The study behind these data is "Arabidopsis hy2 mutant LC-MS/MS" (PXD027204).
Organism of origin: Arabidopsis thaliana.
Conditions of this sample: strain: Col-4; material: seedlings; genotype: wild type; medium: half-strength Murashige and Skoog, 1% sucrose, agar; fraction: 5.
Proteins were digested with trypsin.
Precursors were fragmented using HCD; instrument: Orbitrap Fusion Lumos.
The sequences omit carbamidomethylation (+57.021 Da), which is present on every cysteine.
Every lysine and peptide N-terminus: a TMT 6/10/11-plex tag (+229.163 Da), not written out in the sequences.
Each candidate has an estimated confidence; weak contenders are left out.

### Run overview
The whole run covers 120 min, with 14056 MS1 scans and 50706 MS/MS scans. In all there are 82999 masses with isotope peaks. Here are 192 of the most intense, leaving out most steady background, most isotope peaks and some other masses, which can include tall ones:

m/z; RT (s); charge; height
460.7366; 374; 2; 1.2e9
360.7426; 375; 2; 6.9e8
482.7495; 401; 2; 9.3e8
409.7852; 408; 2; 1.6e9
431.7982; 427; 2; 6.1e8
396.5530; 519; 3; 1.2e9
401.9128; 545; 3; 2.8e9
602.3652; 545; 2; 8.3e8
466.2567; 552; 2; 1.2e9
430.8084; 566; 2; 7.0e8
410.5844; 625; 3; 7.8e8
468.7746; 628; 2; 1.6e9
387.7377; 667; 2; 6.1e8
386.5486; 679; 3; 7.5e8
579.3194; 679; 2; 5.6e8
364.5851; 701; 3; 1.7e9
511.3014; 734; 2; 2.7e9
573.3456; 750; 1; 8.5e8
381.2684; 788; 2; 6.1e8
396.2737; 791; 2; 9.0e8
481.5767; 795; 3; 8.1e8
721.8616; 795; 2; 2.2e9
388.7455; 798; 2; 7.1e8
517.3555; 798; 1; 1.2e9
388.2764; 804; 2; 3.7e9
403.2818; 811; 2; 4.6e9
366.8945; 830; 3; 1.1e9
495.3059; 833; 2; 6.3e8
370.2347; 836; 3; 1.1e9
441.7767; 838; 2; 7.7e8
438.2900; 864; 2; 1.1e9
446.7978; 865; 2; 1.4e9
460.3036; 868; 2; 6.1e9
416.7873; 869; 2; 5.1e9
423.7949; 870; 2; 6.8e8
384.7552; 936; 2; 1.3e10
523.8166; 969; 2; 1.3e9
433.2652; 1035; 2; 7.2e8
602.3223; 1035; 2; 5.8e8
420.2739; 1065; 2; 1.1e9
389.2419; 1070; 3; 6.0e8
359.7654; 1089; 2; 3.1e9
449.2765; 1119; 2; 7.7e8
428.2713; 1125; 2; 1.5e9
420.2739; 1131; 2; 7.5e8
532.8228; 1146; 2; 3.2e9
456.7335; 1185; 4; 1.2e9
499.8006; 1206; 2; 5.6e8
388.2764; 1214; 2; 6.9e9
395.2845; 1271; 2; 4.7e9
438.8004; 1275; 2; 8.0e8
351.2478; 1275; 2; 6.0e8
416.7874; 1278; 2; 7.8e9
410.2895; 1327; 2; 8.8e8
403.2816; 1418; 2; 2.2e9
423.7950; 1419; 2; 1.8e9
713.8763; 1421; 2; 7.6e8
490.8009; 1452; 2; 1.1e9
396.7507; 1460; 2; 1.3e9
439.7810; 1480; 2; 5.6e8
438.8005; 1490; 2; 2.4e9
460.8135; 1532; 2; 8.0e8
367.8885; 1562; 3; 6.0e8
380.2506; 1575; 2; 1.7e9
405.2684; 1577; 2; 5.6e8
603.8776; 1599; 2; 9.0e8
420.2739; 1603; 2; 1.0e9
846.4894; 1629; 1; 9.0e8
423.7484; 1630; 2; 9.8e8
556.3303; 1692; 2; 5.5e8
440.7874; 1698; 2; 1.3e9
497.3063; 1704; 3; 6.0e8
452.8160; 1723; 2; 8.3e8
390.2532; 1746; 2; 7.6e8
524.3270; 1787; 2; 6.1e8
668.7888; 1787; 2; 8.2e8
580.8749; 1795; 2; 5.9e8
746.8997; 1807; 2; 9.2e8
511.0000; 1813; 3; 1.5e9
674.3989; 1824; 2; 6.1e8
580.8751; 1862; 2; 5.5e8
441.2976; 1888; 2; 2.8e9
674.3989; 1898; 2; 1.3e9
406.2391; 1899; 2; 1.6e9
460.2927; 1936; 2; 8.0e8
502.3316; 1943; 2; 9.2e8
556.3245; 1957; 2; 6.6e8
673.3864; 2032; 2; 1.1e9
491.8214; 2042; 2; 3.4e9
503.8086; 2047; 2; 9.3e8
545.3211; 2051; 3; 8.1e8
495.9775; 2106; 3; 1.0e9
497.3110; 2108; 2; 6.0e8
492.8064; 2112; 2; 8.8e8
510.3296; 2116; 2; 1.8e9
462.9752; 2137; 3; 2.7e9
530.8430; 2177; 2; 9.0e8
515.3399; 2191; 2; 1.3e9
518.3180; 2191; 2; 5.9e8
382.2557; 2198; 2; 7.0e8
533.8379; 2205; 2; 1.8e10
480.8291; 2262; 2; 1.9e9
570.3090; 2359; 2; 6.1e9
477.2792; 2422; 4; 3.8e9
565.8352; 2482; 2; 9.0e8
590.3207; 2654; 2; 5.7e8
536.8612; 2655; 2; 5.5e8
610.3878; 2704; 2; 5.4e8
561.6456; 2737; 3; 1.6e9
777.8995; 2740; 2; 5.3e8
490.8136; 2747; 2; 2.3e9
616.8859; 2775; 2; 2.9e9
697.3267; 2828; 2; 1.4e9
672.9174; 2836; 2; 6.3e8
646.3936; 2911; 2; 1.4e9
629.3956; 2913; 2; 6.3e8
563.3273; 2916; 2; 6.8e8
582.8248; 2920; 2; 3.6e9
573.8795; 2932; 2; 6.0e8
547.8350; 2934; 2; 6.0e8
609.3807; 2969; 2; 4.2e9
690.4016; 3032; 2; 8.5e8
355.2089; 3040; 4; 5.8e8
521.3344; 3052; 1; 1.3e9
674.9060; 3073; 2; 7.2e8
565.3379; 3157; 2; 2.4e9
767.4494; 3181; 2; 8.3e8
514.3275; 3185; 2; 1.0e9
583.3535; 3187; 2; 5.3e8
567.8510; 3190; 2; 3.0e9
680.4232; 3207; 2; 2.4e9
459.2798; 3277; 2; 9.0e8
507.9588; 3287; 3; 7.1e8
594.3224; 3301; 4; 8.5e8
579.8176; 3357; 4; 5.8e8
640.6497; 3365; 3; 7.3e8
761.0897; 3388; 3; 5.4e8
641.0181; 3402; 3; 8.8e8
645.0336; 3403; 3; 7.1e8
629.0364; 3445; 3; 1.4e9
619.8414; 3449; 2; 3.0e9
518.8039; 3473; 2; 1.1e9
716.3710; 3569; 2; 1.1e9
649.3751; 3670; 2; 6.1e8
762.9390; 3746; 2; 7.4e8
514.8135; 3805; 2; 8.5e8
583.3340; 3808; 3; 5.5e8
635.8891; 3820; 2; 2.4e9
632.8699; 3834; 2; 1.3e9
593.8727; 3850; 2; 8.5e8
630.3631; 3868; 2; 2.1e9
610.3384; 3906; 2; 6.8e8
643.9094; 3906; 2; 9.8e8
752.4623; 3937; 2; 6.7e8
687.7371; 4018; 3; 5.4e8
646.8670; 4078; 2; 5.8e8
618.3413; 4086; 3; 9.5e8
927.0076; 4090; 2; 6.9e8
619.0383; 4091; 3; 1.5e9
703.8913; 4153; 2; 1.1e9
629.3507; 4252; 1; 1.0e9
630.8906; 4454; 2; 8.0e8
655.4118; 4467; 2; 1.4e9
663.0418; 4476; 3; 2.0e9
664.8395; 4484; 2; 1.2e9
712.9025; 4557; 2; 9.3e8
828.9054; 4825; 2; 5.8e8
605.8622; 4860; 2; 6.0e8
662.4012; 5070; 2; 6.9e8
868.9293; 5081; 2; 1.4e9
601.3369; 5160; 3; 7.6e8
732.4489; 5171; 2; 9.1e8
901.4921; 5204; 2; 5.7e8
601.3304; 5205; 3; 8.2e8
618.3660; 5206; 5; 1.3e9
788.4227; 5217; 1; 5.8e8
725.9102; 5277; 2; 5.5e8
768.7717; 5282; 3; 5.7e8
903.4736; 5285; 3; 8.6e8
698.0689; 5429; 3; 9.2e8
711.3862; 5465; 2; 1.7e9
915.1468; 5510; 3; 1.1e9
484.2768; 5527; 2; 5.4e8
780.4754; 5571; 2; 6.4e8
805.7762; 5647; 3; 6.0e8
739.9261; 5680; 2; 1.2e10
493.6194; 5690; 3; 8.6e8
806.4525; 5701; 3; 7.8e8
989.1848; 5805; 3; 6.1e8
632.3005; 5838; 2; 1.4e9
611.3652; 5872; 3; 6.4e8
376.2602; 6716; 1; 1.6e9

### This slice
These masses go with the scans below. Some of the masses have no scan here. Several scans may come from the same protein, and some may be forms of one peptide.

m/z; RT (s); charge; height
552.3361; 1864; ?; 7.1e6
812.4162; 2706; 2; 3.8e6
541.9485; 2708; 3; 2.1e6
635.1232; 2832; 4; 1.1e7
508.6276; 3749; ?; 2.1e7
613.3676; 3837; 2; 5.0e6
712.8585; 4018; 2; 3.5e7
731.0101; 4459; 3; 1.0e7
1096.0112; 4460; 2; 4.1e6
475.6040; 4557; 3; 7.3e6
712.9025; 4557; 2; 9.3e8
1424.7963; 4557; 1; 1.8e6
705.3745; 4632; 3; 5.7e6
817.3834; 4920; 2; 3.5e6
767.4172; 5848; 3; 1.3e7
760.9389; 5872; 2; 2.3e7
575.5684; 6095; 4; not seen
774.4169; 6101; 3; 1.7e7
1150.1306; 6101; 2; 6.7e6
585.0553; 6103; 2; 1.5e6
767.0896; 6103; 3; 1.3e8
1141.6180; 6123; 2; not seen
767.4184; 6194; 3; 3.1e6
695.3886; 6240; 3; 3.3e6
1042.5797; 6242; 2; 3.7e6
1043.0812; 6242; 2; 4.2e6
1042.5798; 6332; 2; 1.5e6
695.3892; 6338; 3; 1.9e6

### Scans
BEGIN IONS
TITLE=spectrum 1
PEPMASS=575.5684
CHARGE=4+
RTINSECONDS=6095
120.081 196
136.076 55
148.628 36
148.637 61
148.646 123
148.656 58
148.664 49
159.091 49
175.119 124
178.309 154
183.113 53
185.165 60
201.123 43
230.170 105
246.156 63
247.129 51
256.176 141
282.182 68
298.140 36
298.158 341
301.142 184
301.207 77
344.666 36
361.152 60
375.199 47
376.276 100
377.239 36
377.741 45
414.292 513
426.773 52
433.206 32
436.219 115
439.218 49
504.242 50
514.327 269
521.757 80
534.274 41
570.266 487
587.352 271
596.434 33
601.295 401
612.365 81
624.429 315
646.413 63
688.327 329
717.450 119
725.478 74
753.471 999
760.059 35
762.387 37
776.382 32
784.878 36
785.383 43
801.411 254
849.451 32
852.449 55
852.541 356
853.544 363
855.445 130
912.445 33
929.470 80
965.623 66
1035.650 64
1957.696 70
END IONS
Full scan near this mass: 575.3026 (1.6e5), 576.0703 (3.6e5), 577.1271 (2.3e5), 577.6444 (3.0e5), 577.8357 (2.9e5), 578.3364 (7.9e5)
Candidate: ALPLEVISNGFQISPEEAR - firm
From: 12S seed storage protein CRC (CRC, Q96318)
Ion assignments:
120.08	imm(F)
175.12	y1
183.11	internal-IS-H2O
201.12	internal-IS
230.17	cleaved tag
246.16	y2
301.21	b1
344.67	y6++
375.20	y3
414.29	b2
504.24	y4
596.43	a4
601.30	y5
624.43	b4
688.33	y6
725.48	a5
753.47	b5
801.41	y7
852.54	b6
853.54	b6 isotope
912.45	y8-NH3
929.47	y8
965.62	b7

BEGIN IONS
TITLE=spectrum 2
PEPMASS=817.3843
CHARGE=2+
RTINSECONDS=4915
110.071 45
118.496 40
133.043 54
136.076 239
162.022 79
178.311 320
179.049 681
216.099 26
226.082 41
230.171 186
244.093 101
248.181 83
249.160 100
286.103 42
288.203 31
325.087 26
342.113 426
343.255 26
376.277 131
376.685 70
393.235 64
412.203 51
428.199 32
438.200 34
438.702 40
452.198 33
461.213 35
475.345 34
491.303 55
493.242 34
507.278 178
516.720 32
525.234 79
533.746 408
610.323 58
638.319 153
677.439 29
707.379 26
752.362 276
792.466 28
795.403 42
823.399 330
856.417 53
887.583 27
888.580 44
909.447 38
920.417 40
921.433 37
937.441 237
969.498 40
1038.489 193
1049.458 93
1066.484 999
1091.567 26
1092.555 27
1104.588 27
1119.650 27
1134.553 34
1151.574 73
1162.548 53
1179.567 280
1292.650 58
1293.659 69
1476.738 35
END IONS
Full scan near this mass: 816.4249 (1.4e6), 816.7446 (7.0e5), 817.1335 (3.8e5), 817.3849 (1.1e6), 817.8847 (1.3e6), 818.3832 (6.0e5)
Candidate: YNMNANEILYC - firm
From: 12S seed storage protein CRC (CRC, Q96318)
Ion assignments:
133.04	imm(C(cam))
136.08	imm(Y)
179.05	y1
216.10	internal-NE-CO
226.08	internal-NE-H2O
230.17	cleaved tag
244.09	internal-NE
342.11	y2
393.24	b1
507.28	b2
610.32	a3
638.32	b3
752.36	b4
795.40	a5
823.40	b5
909.45	a6
920.42	b6-NH3
937.44	b6
1038.49	a7
1049.46	b7-NH3
1066.48	b7
1151.57	a8
1162.55	b8-NH3
1179.57	b8
1292.65	b9
1293.66	b9 isotope

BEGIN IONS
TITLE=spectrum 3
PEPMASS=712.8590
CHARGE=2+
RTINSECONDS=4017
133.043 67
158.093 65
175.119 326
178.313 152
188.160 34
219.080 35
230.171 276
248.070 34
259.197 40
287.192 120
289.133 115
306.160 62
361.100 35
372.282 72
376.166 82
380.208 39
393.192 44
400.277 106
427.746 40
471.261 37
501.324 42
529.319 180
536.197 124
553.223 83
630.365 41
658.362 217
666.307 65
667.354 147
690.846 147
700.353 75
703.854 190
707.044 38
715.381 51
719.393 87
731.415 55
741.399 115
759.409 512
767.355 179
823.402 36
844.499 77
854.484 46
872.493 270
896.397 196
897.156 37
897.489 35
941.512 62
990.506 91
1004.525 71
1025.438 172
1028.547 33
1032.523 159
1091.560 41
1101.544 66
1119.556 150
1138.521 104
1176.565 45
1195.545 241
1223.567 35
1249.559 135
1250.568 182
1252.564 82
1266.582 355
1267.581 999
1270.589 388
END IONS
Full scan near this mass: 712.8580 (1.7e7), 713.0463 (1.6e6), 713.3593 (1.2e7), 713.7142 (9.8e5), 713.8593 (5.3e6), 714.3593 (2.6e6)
Candidate: GLEETICSMR - firm
From: 12S seed storage protein CRC (CRC, Q96318)
Ion assignments:
133.04	imm(C(cam))
158.09	y1-NH3
175.12	y1
219.08	internal-SM
230.17	cleaved tag
248.07	internal-CS
259.20	a1
287.19	b1
289.13	y2-NH3
306.16	y2
372.28	a2
376.17	y3-NH3
393.19	y3
400.28	b2
501.32	a3
529.32	b3
536.20	y4-NH3
553.22	y4
630.37	a4
658.36	b4
666.31	y5
703.85	p-H2O++
731.42	a5
741.40	b5-H2O
759.41	b5
767.36	y6
844.50	a6
854.48	b6-H2O
872.49	b6
896.40	y7
1004.53	a7
1025.44	y8
1032.52	b7
1091.56	a8
1101.54	b8-H2O
1119.56	b8
1138.52	y9

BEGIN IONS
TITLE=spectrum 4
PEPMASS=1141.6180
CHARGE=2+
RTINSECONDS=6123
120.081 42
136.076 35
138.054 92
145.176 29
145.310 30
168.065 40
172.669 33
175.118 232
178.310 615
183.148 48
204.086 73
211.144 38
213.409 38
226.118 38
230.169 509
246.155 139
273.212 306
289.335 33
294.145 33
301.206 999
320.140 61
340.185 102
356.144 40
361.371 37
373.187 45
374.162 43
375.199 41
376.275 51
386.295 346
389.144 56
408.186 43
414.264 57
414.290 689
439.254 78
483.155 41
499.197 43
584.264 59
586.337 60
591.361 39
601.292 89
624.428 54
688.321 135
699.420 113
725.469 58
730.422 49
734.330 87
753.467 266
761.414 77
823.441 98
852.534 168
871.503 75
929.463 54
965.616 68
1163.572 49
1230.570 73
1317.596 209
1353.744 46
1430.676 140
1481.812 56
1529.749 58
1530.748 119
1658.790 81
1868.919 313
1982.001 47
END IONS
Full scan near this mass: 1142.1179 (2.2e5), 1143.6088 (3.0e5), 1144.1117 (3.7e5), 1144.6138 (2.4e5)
Against scan 1, this peptide measures about 17.02 Da lighter. Recurring here: that scan's b6, b7, y1, y2, y3, y5, y6 and y8.
Candidate: ALPLEVISN(-17.03)GFQISPEEAR - fair
From: 12S seed storage protein CRC (CRC, Q96318), if the peptide is right
Ion assignments:
120.08	imm(F)
175.12	y1
183.15	internal-LP-CO
211.14	internal-LP
230.17	cleaved tag
246.16	y2
273.21	a1
301.21	b1
340.19	internal-PLE
356.14	internal-PEE
375.20	y3
386.30	a2
389.14	internal-SN(-17.03)GF
414.29	b2
439.25	internal-PLEV
584.26	y5-NH3
601.29	y5
624.43	b4
688.32	y6
725.47	a5
753.47	b5
852.53	b6
929.46	y8
965.62	b7
1230.57	y11
1317.60	y12
1353.74	b11
1430.68	y13
1481.81	b12
1529.75	y14
1658.79	y15
1868.92	y17
1982.00	y18

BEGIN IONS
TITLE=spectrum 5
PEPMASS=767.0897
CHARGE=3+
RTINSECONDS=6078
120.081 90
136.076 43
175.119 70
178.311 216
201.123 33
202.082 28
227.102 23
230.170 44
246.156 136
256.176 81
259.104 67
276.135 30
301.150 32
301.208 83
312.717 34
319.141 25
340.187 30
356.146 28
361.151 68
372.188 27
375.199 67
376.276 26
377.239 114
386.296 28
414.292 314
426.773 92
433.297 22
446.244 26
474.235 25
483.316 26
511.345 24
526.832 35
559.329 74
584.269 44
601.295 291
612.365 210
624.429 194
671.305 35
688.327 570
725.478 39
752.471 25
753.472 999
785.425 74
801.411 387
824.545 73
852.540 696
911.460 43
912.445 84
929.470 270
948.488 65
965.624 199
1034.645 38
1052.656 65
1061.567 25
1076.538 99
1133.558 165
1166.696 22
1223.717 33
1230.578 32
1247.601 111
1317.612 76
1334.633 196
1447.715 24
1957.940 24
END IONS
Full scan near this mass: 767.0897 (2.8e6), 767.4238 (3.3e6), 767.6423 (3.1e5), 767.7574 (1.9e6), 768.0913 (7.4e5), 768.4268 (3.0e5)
Same neutral mass as scan 1, in a different charge state and at about the same time. Recurring here: that scan's b7, y1, y2, y3, y5, y6, y7 and y8.
Candidate: ALPLEVISNGFQISPEEAR - firm
From: 12S seed storage protein CRC (CRC, Q96318)
Ion assignments:
120.08	imm(F)
175.12	y1
201.12	internal-IS
202.08	internal-SN
227.10	internal-PE
230.17	cleaved tag
246.16	y2
259.10	internal-SNG
276.14	internal-FQ
301.15	y5++
301.21	b1
319.14	internal-NGF
340.19	internal-PLE
356.15	internal-PEE
372.19	internal-ISNG
375.20	y3
386.30	a2
414.29	b2
511.35	b3
584.27	y5-NH3
601.30	y5
624.43	b4
671.31	y6-NH3
688.33	y6
725.48	a5
753.47	b5
801.41	y7
824.55	a6
852.54	b6
911.46	y8-H2O
912.45	y8-NH3
929.47	y8
965.62	b7
1034.65	b8-H2O
1052.66	b8
1076.54	y9
1133.56	y10
1166.70	b9
1223.72	b10
1230.58	y11-NH3
1247.60	y11
1317.61	y12-NH3
1334.63	y12
1447.72	y13

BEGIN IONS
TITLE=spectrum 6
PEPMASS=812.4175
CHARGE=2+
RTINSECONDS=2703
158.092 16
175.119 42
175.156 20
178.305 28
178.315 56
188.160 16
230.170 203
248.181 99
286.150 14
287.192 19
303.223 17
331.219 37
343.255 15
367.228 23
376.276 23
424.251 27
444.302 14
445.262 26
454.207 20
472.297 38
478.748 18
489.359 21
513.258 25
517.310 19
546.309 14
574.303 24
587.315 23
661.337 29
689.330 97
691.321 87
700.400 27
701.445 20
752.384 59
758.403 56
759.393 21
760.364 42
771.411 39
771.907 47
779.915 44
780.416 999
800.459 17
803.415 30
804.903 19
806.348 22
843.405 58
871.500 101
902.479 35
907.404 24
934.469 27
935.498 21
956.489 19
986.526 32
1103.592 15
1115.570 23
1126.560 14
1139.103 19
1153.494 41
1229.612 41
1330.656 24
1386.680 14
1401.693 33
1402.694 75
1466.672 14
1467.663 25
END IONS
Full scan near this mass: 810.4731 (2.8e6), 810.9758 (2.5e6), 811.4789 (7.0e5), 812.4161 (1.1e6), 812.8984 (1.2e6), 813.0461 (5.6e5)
Candidate: TNEN(+0.98)AM(+15.99)ISTLAGR - good
From: 12S seed storage protein CRC (CRC, Q96318)
Ion assignments:
158.09	y1-NH3
175.12	y1
230.17	cleaved tag
286.15	y3-NH3
303.22	a1
331.22	b1
445.26	b2
517.31	y5
546.31	a3
574.30	b3
587.32	y6-NH3
661.34	a4
689.33	b4
700.40	y7-NH3
760.36	b5
780.42	p-CH4SO++
800.46	y8-CH4SO
803.42	p-H2O++
843.41	b6-CH4SO
871.50	y9-CH4SO
907.40	b6
935.50	y9
956.49	b7-CH4SO
986.53	y10-CH4SO
1115.57	y11-CH4SO
1229.61	y12-CH4SO

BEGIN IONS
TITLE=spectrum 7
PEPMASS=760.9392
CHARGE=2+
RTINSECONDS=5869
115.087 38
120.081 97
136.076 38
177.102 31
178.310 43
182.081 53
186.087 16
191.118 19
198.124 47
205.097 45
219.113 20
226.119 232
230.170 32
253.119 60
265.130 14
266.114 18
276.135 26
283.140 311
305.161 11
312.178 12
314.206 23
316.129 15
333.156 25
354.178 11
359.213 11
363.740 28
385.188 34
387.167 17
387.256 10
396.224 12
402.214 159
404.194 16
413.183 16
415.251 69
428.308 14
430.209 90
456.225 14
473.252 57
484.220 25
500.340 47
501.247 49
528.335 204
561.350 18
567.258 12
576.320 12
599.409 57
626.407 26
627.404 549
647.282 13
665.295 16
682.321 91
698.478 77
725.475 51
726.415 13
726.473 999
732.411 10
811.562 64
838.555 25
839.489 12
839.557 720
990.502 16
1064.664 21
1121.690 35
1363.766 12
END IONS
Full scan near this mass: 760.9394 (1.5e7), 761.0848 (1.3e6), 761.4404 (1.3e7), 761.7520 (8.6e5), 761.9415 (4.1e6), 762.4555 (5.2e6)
Candidate: GQLVVIPQGFAY - firm
From: 12S seed storage protein CRC (CRC, Q96318)
Ion assignments:
120.08	imm(F)
136.08	imm(Y)
177.10	internal-GF-CO
182.08	y1
186.09	internal-QG
191.12	internal-FA-CO
198.12	internal-PQ-CO
205.10	internal-GF
219.11	internal-FA
226.12	internal-PQ
230.17	cleaved tag
253.12	y2
276.14	internal-GFA
283.14	internal-PQG
333.16	internal-QGF
387.26	a2
396.22	internal-IPQG
404.19	internal-QGFA
415.25	b2
430.21	internal-PQGF
500.34	a3
501.25	internal-PQGFA
528.34	b3
599.41	a4
627.40	b4
665.30	y6-NH3
682.32	y6
698.48	a5
726.47	b5
811.56	a6
839.56	b6
1064.66	b8
1121.69	b9

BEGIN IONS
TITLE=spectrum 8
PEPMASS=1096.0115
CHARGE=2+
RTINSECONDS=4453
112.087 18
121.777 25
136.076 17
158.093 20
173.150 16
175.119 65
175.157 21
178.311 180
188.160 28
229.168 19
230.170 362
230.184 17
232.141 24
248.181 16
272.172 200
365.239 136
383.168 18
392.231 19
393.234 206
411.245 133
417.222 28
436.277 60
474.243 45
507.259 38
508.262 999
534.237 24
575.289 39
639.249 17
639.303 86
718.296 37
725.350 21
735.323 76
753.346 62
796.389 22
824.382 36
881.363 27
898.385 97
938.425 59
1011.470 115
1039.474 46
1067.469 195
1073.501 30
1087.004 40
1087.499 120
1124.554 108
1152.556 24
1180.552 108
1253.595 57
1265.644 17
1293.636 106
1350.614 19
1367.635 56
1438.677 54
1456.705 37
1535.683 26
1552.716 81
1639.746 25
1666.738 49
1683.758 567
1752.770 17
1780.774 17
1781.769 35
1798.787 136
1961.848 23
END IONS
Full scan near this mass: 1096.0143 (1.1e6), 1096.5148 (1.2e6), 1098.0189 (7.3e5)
Candidate: YN(+0.98)MNANEILYCTGGQGR - firm
From: 12S seed storage protein CRC (CRC, Q96318)
Ion assignments:
112.09	imm(R-NH3)
136.08	imm(Y)
158.09	y1-NH3
175.12	y1
230.17	cleaved tag
232.14	y2
365.24	a1
393.23	b1
417.22	y4
474.24	y5
508.26	b2
575.29	y6
639.30	b3
718.30	y7-NH3
725.35	a4
735.32	y7
753.35	b4
796.39	a5
824.38	b5
881.36	y8-NH3
898.39	y8
938.43	b6
1011.47	y9
1039.47	a7
1067.47	b7
1087.00	p-H2O++
1087.50	p-NH3++
1124.55	y10
1152.56	a8
1180.55	b8
1253.60	y11
1265.64	a9
1293.64	b9
1350.61	y12-NH3
1367.64	y12
1438.68	y13
1456.71	b10
1535.68	y14-NH3
1552.72	y14
1666.74	y15-NH3
1683.76	y15
1780.77	y16-H2O
1781.77	y16-NH3
1798.79	y16

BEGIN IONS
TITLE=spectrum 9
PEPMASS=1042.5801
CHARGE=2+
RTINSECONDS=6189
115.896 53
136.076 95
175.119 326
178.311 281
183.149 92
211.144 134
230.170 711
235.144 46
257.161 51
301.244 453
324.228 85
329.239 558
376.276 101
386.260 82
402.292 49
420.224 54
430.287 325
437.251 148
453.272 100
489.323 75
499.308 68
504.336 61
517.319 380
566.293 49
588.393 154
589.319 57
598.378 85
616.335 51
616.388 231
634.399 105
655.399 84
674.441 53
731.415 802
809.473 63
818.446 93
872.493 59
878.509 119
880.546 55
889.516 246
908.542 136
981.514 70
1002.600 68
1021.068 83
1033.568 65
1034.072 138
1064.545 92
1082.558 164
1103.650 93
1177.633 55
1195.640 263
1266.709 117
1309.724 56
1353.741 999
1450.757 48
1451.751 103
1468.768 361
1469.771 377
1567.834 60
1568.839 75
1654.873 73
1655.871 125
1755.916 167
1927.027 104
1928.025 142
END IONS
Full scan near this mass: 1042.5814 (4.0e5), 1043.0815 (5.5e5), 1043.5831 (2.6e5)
Candidate: VTSVN(+0.98)SYTLPILEYVR - firm
From: 12S seed storage protein CRC (CRC, Q96318)
Ion assignments:
136.08	imm(Y)
175.12	y1
183.15	internal-LP-CO
211.14	internal-LP
230.17	cleaved tag
257.16	y2-NH3
301.24	a1
324.23	internal-LPI
329.24	b1
402.29	a2
420.22	y3-NH3
430.29	b2
437.25	y3
453.27	internal-PILE
489.32	a3
499.31	b3-H2O
517.32	b3
566.29	y4
588.39	a4
598.38	b4-H2O
616.34	internal-PILEY
616.39	b4
731.42	b5
818.45	b6
872.49	y7-NH3
889.52	y7
981.51	b7
1002.60	y8
1033.57	p-H2O++
1034.07	p-NH3++
1064.55	b8-H2O
1082.56	b8
1103.65	y9
1177.63	b9-H2O
1195.64	b9
1266.71	y10
1353.74	y11
1450.76	y12-H2O
1451.75	y12-NH3
1468.77	y12
1469.77	y12 isotope
1567.83	y13
1568.84	y13 isotope
1654.87	y14
1655.87	y14 isotope
1755.92	y15

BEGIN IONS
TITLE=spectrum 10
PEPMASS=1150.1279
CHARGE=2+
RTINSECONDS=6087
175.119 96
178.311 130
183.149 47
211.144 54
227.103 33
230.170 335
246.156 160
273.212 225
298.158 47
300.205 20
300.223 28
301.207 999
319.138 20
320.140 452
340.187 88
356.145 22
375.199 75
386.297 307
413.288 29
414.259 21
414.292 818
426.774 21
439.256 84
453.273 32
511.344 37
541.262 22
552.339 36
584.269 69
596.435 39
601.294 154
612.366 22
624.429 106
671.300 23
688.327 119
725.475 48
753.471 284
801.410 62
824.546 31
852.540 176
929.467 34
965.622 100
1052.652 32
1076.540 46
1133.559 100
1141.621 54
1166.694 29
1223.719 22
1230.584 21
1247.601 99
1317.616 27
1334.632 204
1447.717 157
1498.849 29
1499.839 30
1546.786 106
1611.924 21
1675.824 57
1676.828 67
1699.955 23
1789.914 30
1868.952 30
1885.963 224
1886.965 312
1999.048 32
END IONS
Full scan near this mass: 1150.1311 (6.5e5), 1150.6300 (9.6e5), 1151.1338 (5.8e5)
Same neutral mass as scan 1, at another charge and at about the same time. The peaks in common include that scan's b7, y1, y2, y3, y5, y6, y7 and y8.
Candidate: ALPLEVISNGFQISPEEAR - firm
From: 12S seed storage protein CRC (CRC, Q96318)
Ion assignments:
175.12	y1
183.15	internal-LP-CO
211.14	internal-LP
227.10	internal-PE
230.17	cleaved tag
246.16	y2
273.21	a1
301.21	b1
319.14	internal-NGF
340.19	internal-PLE
356.15	internal-PEE
375.20	y3
386.30	a2
414.29	b2
439.26	internal-PLEV
453.27	internal-LPLE
511.34	b3
552.34	internal-PLEVI
584.27	y5-NH3
596.44	a4
601.29	y5
624.43	b4
671.30	y6-NH3
688.33	y6
725.48	a5
753.47	b5
801.41	y7
824.55	a6
852.54	b6
929.47	y8
965.62	b7
1052.65	b8
1076.54	y9
1133.56	y10
1141.62	p-NH3++
1166.69	b9
1223.72	b10
1230.58	y11-NH3
1247.60	y11
1317.62	y12-NH3
1334.63	y12
1447.72	y13
1498.85	b12
1546.79	y14
1611.92	b13
1675.82	y15
1676.83	y15 isotope
1868.95	y17-NH3
1885.96	y17
1886.97	y17 isotope
1999.05	y18

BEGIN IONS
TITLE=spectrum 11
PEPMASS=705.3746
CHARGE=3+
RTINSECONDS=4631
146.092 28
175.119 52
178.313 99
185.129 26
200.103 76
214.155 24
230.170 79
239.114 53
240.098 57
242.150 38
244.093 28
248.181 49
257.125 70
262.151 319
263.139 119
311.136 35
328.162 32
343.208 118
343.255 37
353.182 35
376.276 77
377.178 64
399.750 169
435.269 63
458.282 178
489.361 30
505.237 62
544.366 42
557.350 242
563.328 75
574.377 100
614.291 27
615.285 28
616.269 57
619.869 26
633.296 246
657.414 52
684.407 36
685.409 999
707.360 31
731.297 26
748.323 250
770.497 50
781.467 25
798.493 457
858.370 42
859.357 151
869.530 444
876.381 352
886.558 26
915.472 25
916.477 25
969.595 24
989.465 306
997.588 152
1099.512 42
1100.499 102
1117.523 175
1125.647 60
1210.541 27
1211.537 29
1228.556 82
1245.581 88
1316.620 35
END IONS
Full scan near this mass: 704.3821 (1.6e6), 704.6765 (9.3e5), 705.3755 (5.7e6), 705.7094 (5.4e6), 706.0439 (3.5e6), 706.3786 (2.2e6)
Candidate: IDVQLAQQLQN(+0.98)QQDSR - firm
From: 12S seed storage protein CRC (CRC, Q96318)
Ion assignments:
175.12	y1
185.13	internal-LA
200.10	internal-AQ
214.16	internal-QL-CO
230.17	cleaved tag
242.15	internal-QL
244.09	internal-QN(+0.98)
257.13	internal-QQ
262.15	y2
328.16	internal-AQQ
343.26	b1
377.18	y3
458.28	b2
505.24	y4
557.35	b3
614.29	y10-H2O++
615.29	y5-H2O
616.27	y5-NH3
633.30	y5
657.41	a4
685.41	b4
731.30	y6-NH3
748.32	y6
770.50	a5
781.47	b5-NH3
798.49	b5
858.37	y7-H2O
859.36	y7-NH3
869.53	b6
876.38	y7
969.60	a7
989.47	y8
997.59	b7
1099.51	y9-H2O
1100.50	y9-NH3
1117.52	y9
1125.65	b8
1228.56	y10-NH3
1245.58	y10
1316.62	y11

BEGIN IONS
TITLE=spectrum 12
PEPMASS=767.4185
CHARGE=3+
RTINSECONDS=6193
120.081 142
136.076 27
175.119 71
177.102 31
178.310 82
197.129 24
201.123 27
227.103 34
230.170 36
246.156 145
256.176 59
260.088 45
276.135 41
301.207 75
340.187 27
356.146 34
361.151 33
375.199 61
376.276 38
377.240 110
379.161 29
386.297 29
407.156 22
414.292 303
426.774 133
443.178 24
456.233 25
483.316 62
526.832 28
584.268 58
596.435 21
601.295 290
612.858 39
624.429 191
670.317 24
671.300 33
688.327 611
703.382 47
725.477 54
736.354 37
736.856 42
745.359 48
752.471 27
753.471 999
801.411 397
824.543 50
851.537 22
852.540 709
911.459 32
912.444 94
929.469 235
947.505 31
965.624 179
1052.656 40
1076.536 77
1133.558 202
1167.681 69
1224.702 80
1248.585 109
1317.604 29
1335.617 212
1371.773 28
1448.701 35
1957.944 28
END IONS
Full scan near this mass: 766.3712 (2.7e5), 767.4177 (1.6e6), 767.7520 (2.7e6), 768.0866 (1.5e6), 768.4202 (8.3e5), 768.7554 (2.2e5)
Compared with scan 5, this peptide measures about 0.99 Da heavier. The peaks in common include scan 5's y2, y3, y5, y6, y7, y8, y9 and y10. Shifted by that mass: scan 5's b9 to 1167.68, b10 to 1224.70, y11 to 1248.59, y12 to 1335.62, y13 to 1448.70.
Candidate: ALPLEVISN(+0.98)GFQISPEEAR - firm
From: 12S seed storage protein CRC (CRC, Q96318)
Ion assignments:
120.08	imm(F)
175.12	y1
201.12	internal-IS
227.10	internal-PE
230.17	cleaved tag
246.16	y2
260.09	internal-SN(+0.98)G
276.14	internal-FQ
301.21	b1
340.19	internal-PLE
356.15	internal-PEE
375.20	y3
386.30	a2
407.16	internal-SN(+0.98)GF
414.29	b2
443.18	internal-SPEE
456.23	y8-H2O++
584.27	y5-NH3
596.44	a4
601.30	y5
624.43	b4
670.32	y6-H2O
671.30	y6-NH3
688.33	y6
725.48	a5
753.47	b5
801.41	y7
824.54	a6
852.54	b6
911.46	y8-H2O
912.44	y8-NH3
929.47	y8
965.62	b7
1052.66	b8
1076.54	y9
1133.56	y10
1167.68	b9
1224.70	b10
1248.59	y11
1317.60	y12-H2O
1335.62	y12
1371.77	b11
1448.70	y13

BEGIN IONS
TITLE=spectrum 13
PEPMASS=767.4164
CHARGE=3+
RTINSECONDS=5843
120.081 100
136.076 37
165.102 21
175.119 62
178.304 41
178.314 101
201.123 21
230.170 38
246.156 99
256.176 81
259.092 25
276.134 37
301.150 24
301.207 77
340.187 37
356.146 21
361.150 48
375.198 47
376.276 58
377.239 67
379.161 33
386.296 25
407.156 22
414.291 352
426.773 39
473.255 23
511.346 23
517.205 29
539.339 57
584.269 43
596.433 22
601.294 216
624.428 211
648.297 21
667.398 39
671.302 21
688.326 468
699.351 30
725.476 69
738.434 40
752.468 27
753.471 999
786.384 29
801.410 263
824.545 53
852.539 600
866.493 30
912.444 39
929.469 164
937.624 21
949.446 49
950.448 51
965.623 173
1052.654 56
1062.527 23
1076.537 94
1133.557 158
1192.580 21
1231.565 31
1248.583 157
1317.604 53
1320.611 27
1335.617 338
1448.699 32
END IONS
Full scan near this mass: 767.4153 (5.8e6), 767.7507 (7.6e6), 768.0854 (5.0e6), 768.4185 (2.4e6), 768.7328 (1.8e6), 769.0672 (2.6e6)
Same precursor as scan 12, but 6 min earlier. Recurring here: scan 12's y6, y7, y8, y9, y10, y11, y12 and y13.
Candidate: ALPLEVISN(+0.98)GFQISPEEAR - firm
From: 12S seed storage protein CRC (CRC, Q96318)
Ion assignments:
120.08	imm(F)
175.12	y1
201.12	internal-IS
230.17	cleaved tag
246.16	y2
259.09	internal-EE
276.13	internal-FQ
301.15	y5++
301.21	b1
340.19	internal-PLE
356.15	internal-PEE
375.20	y3
386.30	a2
407.16	internal-SN(+0.98)GF
414.29	b2
511.35	b3
584.27	y5-NH3
596.43	a4
601.29	y5
624.43	b4
671.30	y6-NH3
688.33	y6
725.48	a5
753.47	b5
801.41	y7
824.55	a6
852.54	b6
912.44	y8-NH3
929.47	y8
937.62	a7
965.62	b7
1052.65	b8
1076.54	y9
1133.56	y10
1231.57	y11-NH3
1248.58	y11
1317.60	y12-H2O
1335.62	y12
1448.70	y13

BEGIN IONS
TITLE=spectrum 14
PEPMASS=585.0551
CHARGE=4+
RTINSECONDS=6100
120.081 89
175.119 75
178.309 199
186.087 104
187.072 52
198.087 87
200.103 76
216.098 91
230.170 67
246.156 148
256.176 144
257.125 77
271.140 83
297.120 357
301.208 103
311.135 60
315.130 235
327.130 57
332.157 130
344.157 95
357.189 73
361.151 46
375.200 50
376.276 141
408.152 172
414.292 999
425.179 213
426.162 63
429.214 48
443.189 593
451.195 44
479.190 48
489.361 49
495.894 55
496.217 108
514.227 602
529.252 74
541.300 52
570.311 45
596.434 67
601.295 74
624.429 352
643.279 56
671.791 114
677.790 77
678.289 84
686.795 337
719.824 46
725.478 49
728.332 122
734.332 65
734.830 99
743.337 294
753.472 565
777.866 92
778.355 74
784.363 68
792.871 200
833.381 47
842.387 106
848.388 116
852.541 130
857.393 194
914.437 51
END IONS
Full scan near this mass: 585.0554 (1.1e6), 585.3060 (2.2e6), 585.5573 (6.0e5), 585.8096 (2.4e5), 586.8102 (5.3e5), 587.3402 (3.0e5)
Against scan 5, this peptide measures about 37.94 Da heavier. Recurring here: that scan's b1, b2, b4, b5, b6, y1, y2 and y3.
Candidate: ALPLEVISNGFQISPEEAR plus a calcium ion in place of two protons (+37.947 Da), site not determined - good
From: 12S seed storage protein CRC (CRC, Q96318)
Ion assignments:
120.08	imm(F)
175.12	y1
230.17	cleaved tag
246.16	y2
301.21	b1
357.19	y3-H2O
375.20	y3
414.29	b2
596.43	a4
624.43	b4
643.28	y11++
677.79	y12-H2O++
678.29	y12-H2O++ isotope
686.80	y12++
725.48	a5
734.33	y13-H2O++
734.83	y13-NH3++
743.34	y13++
753.47	b5
784.36	y14-NH3++
792.87	y14++
848.39	y15-H2O++
852.54	b6
857.39	y15++

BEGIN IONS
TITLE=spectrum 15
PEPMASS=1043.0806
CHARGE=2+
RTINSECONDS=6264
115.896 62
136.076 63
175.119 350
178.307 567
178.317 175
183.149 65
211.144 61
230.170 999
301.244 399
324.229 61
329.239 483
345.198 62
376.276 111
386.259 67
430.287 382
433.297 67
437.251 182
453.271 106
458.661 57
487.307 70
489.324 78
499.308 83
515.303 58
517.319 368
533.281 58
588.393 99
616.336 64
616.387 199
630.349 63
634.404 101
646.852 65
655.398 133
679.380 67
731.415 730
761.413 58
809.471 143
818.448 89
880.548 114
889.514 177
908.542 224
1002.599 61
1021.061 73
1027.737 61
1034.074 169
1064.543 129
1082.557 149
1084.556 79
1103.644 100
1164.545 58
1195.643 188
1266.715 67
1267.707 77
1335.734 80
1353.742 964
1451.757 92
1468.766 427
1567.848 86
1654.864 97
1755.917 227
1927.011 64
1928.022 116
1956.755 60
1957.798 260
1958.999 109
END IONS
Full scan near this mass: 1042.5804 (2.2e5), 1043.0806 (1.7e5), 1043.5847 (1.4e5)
Candidate: VTSVN(+0.98)SYTLPILEYVR as its M+1 isotope - good
From: 12S seed storage protein CRC (CRC, Q96318)
Ion assignments:
136.08	imm(Y)
175.12	y1
183.15	internal-LP-CO
211.14	internal-LP
230.17	cleaved tag
301.24	a1
324.23	internal-LPI
329.24	b1
430.29	b2
437.25	y3
453.27	internal-PILE
489.32	a3
499.31	b3-H2O
517.32	b3
588.39	a4
616.34	internal-PILEY
616.39	b4
679.38	y5
731.42	b5
818.45	b6
889.51	y7
1002.60	y8
1034.07	p-NH3++
1064.54	b8-H2O
1082.56	b8
1103.64	y9
1195.64	b9
1266.72	y10
1267.71	y10 isotope
1335.73	y11-H2O
1353.74	y11
1468.77	y12
1567.85	y13
1654.86	y14
1755.92	y15

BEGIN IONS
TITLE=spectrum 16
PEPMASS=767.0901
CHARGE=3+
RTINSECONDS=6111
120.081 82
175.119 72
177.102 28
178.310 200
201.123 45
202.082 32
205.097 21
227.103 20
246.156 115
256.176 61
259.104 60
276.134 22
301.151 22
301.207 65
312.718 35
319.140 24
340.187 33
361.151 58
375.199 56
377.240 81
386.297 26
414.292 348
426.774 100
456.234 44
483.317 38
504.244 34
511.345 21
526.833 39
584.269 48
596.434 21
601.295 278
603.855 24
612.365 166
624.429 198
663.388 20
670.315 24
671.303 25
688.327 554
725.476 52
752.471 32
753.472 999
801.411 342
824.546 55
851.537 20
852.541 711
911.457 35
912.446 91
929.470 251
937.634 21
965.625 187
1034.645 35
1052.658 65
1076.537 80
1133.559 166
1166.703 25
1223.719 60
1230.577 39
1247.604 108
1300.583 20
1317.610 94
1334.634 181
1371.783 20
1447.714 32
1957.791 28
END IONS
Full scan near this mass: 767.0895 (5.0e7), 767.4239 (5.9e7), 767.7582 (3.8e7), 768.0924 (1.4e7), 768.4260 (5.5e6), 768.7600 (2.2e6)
The same precursor as scan 5. Recurring here: scan 5's y6, y7, y8, y9, y10, y11, y12 and y13.
Candidate: ALPLEVISNGFQISPEEAR - firm
From: 12S seed storage protein CRC (CRC, Q96318)
Ion assignments:
120.08	imm(F)
175.12	y1
177.10	internal-GF-CO
201.12	internal-IS
202.08	internal-SN
205.10	internal-GF
227.10	internal-PE
246.16	y2
259.10	internal-SNG
276.13	internal-FQ
301.15	y5++
301.21	b1
319.14	internal-NGF
340.19	internal-PLE
375.20	y3
386.30	a2
414.29	b2
456.23	y8-H2O++
504.24	y4
511.35	b3
584.27	y5-NH3
596.43	a4
601.30	y5
624.43	b4
670.32	y6-H2O
671.30	y6-NH3
688.33	y6
725.48	a5
753.47	b5
801.41	y7
824.55	a6
852.54	b6
911.46	y8-H2O
912.45	y8-NH3
929.47	y8
937.63	a7
965.63	b7
1034.65	b8-H2O
1052.66	b8
1076.54	y9
1133.56	y10
1166.70	b9
1223.72	b10
1230.58	y11-NH3
1247.60	y11
1317.61	y12-NH3
1334.63	y12
1447.71	y13

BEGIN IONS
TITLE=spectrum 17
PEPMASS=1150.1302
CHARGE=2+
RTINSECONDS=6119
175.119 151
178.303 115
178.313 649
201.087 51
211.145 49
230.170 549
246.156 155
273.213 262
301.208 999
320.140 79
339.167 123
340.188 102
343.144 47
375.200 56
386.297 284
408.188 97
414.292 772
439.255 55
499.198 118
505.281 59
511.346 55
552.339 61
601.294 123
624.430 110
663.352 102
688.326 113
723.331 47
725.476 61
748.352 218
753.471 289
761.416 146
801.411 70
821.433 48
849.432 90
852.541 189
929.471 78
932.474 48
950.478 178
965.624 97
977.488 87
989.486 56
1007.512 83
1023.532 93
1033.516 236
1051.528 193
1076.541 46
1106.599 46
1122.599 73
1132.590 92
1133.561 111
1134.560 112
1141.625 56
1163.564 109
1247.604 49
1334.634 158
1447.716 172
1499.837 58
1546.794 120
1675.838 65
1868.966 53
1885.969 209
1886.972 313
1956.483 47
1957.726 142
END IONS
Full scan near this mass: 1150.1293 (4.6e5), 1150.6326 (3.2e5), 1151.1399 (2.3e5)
Same neutral mass as scan 1, at another charge and at about the same time. Shared peaks include that scan's b7, y1, y2, y3, y5, y6, y7 and y8.
Candidate: ALPLEVISNGFQISPEEAR - firm
From: 12S seed storage protein CRC (CRC, Q96318)
Ion assignments:
175.12	y1
201.09	internal-EA
211.15	internal-LP
230.17	cleaved tag
246.16	y2
273.21	a1
301.21	b1
340.19	internal-PLE
375.20	y3
386.30	a2
414.29	b2
439.26	internal-PLEV
511.35	b3
552.34	internal-PLEVI
601.29	y5
624.43	b4
688.33	y6
725.48	a5
753.47	b5
801.41	y7
852.54	b6
929.47	y8
965.62	b7
1076.54	y9
1133.56	y10
1134.56	y10 isotope
1141.63	p-NH3++
1247.60	y11
1334.63	y12
1447.72	y13
1546.79	y14
1675.84	y15
1885.97	y17
1886.97	y17 isotope

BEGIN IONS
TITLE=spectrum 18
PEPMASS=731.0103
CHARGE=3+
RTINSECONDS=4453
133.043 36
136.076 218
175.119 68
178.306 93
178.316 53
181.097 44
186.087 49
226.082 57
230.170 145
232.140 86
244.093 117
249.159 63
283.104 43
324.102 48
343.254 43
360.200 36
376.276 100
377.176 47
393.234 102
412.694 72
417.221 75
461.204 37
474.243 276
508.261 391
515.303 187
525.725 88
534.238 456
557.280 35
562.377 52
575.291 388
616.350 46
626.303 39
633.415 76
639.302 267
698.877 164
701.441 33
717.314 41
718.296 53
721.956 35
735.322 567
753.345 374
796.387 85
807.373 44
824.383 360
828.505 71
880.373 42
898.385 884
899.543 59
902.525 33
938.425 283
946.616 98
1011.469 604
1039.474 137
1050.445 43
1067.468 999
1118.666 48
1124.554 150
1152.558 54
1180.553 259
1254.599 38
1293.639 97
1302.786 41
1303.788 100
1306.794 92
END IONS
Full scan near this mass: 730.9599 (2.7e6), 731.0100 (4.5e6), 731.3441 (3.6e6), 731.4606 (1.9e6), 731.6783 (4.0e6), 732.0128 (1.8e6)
Same neutral mass as scan 8, at another charge and at about the same time. Shared peaks include scan 8's y2, y4, y5, y6, y7, y8, y9 and y10.
Candidate: YN(+0.98)MNANEILYCTGGQGR - firm
From: 12S seed storage protein CRC (CRC, Q96318)
Ion assignments:
133.04	imm(C(cam))
136.08	imm(Y)
175.12	y1
186.09	internal-NA
226.08	internal-NE-H2O
230.17	cleaved tag
232.14	y2
244.09	internal-NE
324.10	internal-YC
360.20	y3
393.23	b1
417.22	y4
474.24	y5
508.26	b2
557.28	y6-H2O
575.29	y6
639.30	b3
717.31	y7-H2O
718.30	y7-NH3
735.32	y7
753.35	b4
796.39	a5
824.38	b5
880.37	y8-H2O
898.39	y8
938.43	b6
1011.47	y9
1039.47	a7
1050.45	b7-NH3
1067.47	b7
1124.55	y10
1152.56	a8
1180.55	b8
1293.64	b9

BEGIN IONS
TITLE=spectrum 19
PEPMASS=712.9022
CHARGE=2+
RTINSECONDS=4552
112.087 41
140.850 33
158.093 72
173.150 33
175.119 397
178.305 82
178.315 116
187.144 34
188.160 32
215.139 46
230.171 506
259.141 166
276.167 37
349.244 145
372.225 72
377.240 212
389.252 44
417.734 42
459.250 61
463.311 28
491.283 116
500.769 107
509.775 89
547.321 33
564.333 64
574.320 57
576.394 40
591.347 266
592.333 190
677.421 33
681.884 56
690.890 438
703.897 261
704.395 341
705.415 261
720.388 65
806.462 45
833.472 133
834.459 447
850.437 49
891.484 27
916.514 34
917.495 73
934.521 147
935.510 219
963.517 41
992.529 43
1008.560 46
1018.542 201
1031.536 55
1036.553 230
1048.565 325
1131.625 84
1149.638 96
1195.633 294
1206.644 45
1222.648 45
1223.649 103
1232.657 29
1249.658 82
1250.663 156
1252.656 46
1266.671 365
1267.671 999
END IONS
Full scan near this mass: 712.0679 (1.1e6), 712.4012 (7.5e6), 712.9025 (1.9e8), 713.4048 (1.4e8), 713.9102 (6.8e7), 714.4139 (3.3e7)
Candidate: FNTLETTLTR - firm
From: 12S seed storage protein CRC (CRC, Q96318)
Ion assignments:
112.09	imm(R-NH3)
158.09	y1-NH3
175.12	y1
187.14	internal-TL-CO
215.14	internal-TL
230.17	cleaved tag
259.14	y2-NH3
276.17	y2
349.24	a1
372.23	y3-NH3
377.24	b1
389.25	y3
459.25	y8-NH3++
491.28	b2
564.33	a3
574.32	b3-H2O
591.35	y5
592.33	b3
677.42	a4
703.90	p-H2O++
704.40	p-NH3++
705.42	b4
720.39	y6
806.46	a5
833.47	y7
834.46	b5
916.51	y8-H2O
917.50	b6-H2O
934.52	y8
935.51	b6
1008.56	a7
1018.54	b7-H2O
1031.54	y9-NH3
1036.55	b7
1048.57	y9
1131.63	b8-H2O
1149.64	b8

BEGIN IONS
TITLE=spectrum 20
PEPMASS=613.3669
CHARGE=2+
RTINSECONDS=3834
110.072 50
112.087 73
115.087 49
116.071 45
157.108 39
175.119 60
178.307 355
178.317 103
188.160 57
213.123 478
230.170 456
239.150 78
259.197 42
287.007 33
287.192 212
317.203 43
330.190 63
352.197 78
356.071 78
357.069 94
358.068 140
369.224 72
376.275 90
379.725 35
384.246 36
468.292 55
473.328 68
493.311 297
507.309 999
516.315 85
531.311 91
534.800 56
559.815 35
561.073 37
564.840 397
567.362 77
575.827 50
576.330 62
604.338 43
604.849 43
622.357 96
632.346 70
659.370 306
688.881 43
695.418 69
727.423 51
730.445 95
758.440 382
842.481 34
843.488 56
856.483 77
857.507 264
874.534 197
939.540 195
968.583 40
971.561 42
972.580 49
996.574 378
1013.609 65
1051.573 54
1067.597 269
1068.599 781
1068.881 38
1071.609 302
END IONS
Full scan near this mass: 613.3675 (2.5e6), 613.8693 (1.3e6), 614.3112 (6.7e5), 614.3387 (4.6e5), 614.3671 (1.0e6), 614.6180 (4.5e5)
Candidate: GPFQVVRPP - firm
From: 12S seed storage protein CRC (CRC, Q96318)
Ion assignments:
112.09	imm(R-NH3)
116.07	y1
213.12	y2
230.17	cleaved tag
259.20	a1
287.19	b1
352.20	y3-NH3
369.22	y3
384.25	b2
468.29	y4
507.31	b7++
531.31	b3
567.36	y5
604.85	p-NH3++
659.37	b4
695.42	y6
727.42	internal-PFQVVR
730.45	a5
758.44	b5
842.48	y7
857.51	b6
939.54	y8
996.57	b7-NH3
1013.61	b7

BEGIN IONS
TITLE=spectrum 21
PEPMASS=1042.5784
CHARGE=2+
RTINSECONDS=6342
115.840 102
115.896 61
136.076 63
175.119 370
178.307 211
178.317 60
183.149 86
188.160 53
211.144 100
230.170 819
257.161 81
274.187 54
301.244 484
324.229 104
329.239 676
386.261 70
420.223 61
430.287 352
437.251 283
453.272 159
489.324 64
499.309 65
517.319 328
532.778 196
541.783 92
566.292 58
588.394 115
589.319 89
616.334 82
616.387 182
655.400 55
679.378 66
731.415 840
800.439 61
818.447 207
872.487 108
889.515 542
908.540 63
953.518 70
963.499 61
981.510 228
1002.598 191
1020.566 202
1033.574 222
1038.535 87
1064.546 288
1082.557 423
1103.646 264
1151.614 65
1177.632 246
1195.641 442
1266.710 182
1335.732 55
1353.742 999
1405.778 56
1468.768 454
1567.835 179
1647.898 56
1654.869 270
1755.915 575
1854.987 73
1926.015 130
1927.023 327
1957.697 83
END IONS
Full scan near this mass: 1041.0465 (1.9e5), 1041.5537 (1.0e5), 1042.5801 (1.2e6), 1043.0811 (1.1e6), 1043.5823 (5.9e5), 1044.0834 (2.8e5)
The same precursor as scan 9, but 3 min later. The peaks in common include scan 9's y8, y9, y10, y11, y12, y13, y14 and y15.
Candidate: VTSVN(+0.98)SYTLPILEYVR - firm
From: 12S seed storage protein CRC (CRC, Q96318)
Ion assignments:
136.08	imm(Y)
175.12	y1
183.15	internal-LP-CO
211.14	internal-LP
230.17	cleaved tag
257.16	y2-NH3
274.19	y2
301.24	a1
324.23	internal-LPI
329.24	b1
420.22	y3-NH3
430.29	b2
437.25	y3
453.27	internal-PILE
489.32	a3
499.31	b3-H2O
517.32	b3
566.29	y4
588.39	a4
616.33	internal-PILEY
616.39	b4
679.38	y5
731.42	b5
800.44	b6-H2O
818.45	b6
872.49	y7-NH3
889.52	y7
953.52	a7
963.50	b7-H2O
981.51	b7
1002.60	y8
1033.57	p-H2O++
1064.55	b8-H2O
1082.56	b8
1103.65	y9
1177.63	b9-H2O
1195.64	b9
1266.71	y10
1335.73	y11-H2O
1353.74	y11
1405.78	b11
1468.77	y12
1567.84	y13
1647.90	b13
1654.87	y14
1755.92	y15

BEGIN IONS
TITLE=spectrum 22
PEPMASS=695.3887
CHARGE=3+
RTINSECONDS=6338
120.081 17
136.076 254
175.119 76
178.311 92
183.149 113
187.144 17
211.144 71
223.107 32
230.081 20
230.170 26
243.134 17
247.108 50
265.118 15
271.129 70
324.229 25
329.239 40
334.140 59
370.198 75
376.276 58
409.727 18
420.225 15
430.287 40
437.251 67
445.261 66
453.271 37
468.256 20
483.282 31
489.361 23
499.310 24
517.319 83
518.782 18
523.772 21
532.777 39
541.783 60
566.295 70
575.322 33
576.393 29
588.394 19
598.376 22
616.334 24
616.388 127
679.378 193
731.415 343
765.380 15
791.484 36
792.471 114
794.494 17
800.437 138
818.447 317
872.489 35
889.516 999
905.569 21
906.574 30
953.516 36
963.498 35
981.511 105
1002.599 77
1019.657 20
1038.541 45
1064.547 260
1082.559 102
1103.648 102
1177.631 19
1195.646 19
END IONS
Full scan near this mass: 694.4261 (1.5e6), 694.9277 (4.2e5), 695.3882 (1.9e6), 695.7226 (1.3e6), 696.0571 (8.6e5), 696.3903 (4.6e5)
The same neutral mass as scan 9, in a different charge state, but 2 min later. Recurring here: scan 9's b8, b9, y1, y3, y4, y7, y8 and y9.
Candidate: VTSVN(+0.98)SYTLPILEYVR - firm
From: 12S seed storage protein CRC (CRC, Q96318)
Ion assignments:
136.08	imm(Y)
175.12	y1
183.15	internal-LP-CO
211.14	internal-LP
230.17	cleaved tag
243.13	internal-LE
247.11	internal-YT-H2O
265.12	internal-YT
324.23	internal-LPI
329.24	b1
420.23	y3-NH3
430.29	b2
437.25	y3
445.26	y7++
453.27	internal-PILE
499.31	b3-H2O
517.32	b3
566.30	y4
588.39	a4
598.38	b4-H2O
616.33	internal-PILEY
616.39	b4
679.38	y5
731.42	b5
800.44	b6-H2O
818.45	b6
872.49	y7-NH3
889.52	y7
953.52	a7
963.50	b7-H2O
981.51	b7
1002.60	y8
1064.55	b8-H2O
1082.56	b8
1103.65	y9
1177.63	b9-H2O
1195.65	b9

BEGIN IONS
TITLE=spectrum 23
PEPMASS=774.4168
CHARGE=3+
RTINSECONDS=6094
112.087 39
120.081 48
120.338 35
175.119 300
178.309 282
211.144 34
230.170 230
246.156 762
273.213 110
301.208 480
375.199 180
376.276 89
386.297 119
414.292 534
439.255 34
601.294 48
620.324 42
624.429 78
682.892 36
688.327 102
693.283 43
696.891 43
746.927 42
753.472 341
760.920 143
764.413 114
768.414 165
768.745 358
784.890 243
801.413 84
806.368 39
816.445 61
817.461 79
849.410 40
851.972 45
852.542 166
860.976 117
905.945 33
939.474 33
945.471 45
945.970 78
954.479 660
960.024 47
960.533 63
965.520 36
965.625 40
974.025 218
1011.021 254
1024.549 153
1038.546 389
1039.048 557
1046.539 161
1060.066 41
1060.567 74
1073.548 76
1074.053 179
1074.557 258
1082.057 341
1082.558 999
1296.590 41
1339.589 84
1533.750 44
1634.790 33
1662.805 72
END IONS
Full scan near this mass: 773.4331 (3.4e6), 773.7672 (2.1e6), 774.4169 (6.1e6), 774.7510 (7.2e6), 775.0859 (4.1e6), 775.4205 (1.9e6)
Candidate: no confident match

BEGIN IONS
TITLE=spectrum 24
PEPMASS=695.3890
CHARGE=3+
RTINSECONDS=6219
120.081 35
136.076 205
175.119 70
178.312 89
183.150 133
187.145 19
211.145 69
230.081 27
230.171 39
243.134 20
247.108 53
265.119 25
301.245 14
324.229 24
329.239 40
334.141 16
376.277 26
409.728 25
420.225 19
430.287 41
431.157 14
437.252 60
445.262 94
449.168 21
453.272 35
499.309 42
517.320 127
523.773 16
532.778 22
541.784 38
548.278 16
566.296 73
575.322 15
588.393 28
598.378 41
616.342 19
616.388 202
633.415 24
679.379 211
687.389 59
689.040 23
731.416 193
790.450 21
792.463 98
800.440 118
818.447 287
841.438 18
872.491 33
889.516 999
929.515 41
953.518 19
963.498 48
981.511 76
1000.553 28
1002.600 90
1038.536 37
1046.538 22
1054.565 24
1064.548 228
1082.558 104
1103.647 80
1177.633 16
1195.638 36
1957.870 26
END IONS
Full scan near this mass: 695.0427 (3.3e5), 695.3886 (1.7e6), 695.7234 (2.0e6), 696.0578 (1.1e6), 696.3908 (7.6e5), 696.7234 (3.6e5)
The same neutral mass as scan 9, in a different charge state and at about the same time. Shared peaks include that scan's b8, b9, y1, y3, y4, y7, y8 and y9.
Candidate: VTSVN(+0.98)SYTLPILEYVR - firm
From: 12S seed storage protein CRC (CRC, Q96318)
Ion assignments:
136.08	imm(Y)
175.12	y1
183.15	internal-LP-CO
211.15	internal-LP
230.17	cleaved tag
243.13	internal-LE
247.11	internal-YT-H2O
265.12	internal-YT
301.25	a1
324.23	internal-LPI
329.24	b1
420.23	y3-NH3
430.29	b2
437.25	y3
445.26	y7++
453.27	internal-PILE
499.31	b3-H2O
517.32	b3
548.28	y4-H2O
566.30	y4
588.39	a4
598.38	b4-H2O
616.39	b4
679.38	y5
731.42	b5
790.45	a6
792.46	y6
800.44	b6-H2O
818.45	b6
872.49	y7-NH3
889.52	y7
953.52	a7
963.50	b7-H2O
981.51	b7
1002.60	y8
1054.57	a8
1064.55	b8-H2O
1082.56	b8
1103.65	y9
1177.63	b9-H2O
1195.64	b9

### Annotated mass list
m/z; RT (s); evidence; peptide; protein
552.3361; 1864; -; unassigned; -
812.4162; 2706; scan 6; TNEN(+0.98)AM(+15.99)ISTLAGR; CRC
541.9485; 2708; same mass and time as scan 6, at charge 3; TNEN(+0.98)AM(+15.99)ISTLAGR; CRC
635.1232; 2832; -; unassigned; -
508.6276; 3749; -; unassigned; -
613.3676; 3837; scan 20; GPFQVVRPP; CRC
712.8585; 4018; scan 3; GLEETICSMR; CRC
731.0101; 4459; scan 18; YN(+0.98)MNANEILYCTGGQGR; CRC
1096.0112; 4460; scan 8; YN(+0.98)MNANEILYCTGGQGR; CRC
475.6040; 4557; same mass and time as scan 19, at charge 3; FNTLETTLTR; CRC
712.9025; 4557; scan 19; FNTLETTLTR; CRC
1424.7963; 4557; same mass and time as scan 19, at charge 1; FNTLETTLTR; CRC
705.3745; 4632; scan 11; IDVQLAQQLQN(+0.98)QQDSR; CRC
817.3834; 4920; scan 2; YNMNANEILYC; CRC
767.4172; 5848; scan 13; ALPLEVISN(+0.98)GFQISPEEAR; CRC
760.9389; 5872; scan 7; GQLVVIPQGFAY; CRC
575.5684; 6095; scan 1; ALPLEVISNGFQISPEEAR; CRC
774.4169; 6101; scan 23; unassigned; -
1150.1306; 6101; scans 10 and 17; ALPLEVISNGFQISPEEAR; CRC
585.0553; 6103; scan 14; ALPLEVISNGFQISPEEAR with a calcium ion in place of two protons (+37.947 Da) (unlocalised); CRC
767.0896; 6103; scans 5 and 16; ALPLEVISNGFQISPEEAR; CRC
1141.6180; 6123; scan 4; ALPLEVISN(-17.03)GFQISPEEAR (uncertain); CRC, if the peptide is right
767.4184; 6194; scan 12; ALPLEVISN(+0.98)GFQISPEEAR; CRC
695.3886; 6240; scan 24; VTSVN(+0.98)SYTLPILEYVR; CRC
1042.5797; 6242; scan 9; VTSVN(+0.98)SYTLPILEYVR; CRC
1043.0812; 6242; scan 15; VTSVN(+0.98)SYTLPILEYVR as its M+1 isotope; CRC
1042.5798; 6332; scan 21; VTSVN(+0.98)SYTLPILEYVR; CRC
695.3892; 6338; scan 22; VTSVN(+0.98)SYTLPILEYVR; CRC

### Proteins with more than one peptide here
- Scans 1, 2, 3, 5, 6, 7, 8, 9, 10, 11, 12, 13, 14, 15, 16, 17, 18, 19, 20, 21, 22 and 24: 10 peptides of 12S seed storage protein CRC (CRC, Q96318). These scans cover residues 283-298, 306-314, 334-343, 364-379, 397-413, 432-443, 459-471, 477-495 and 499-508 of its 524 residues. Scan 4 may belong here too.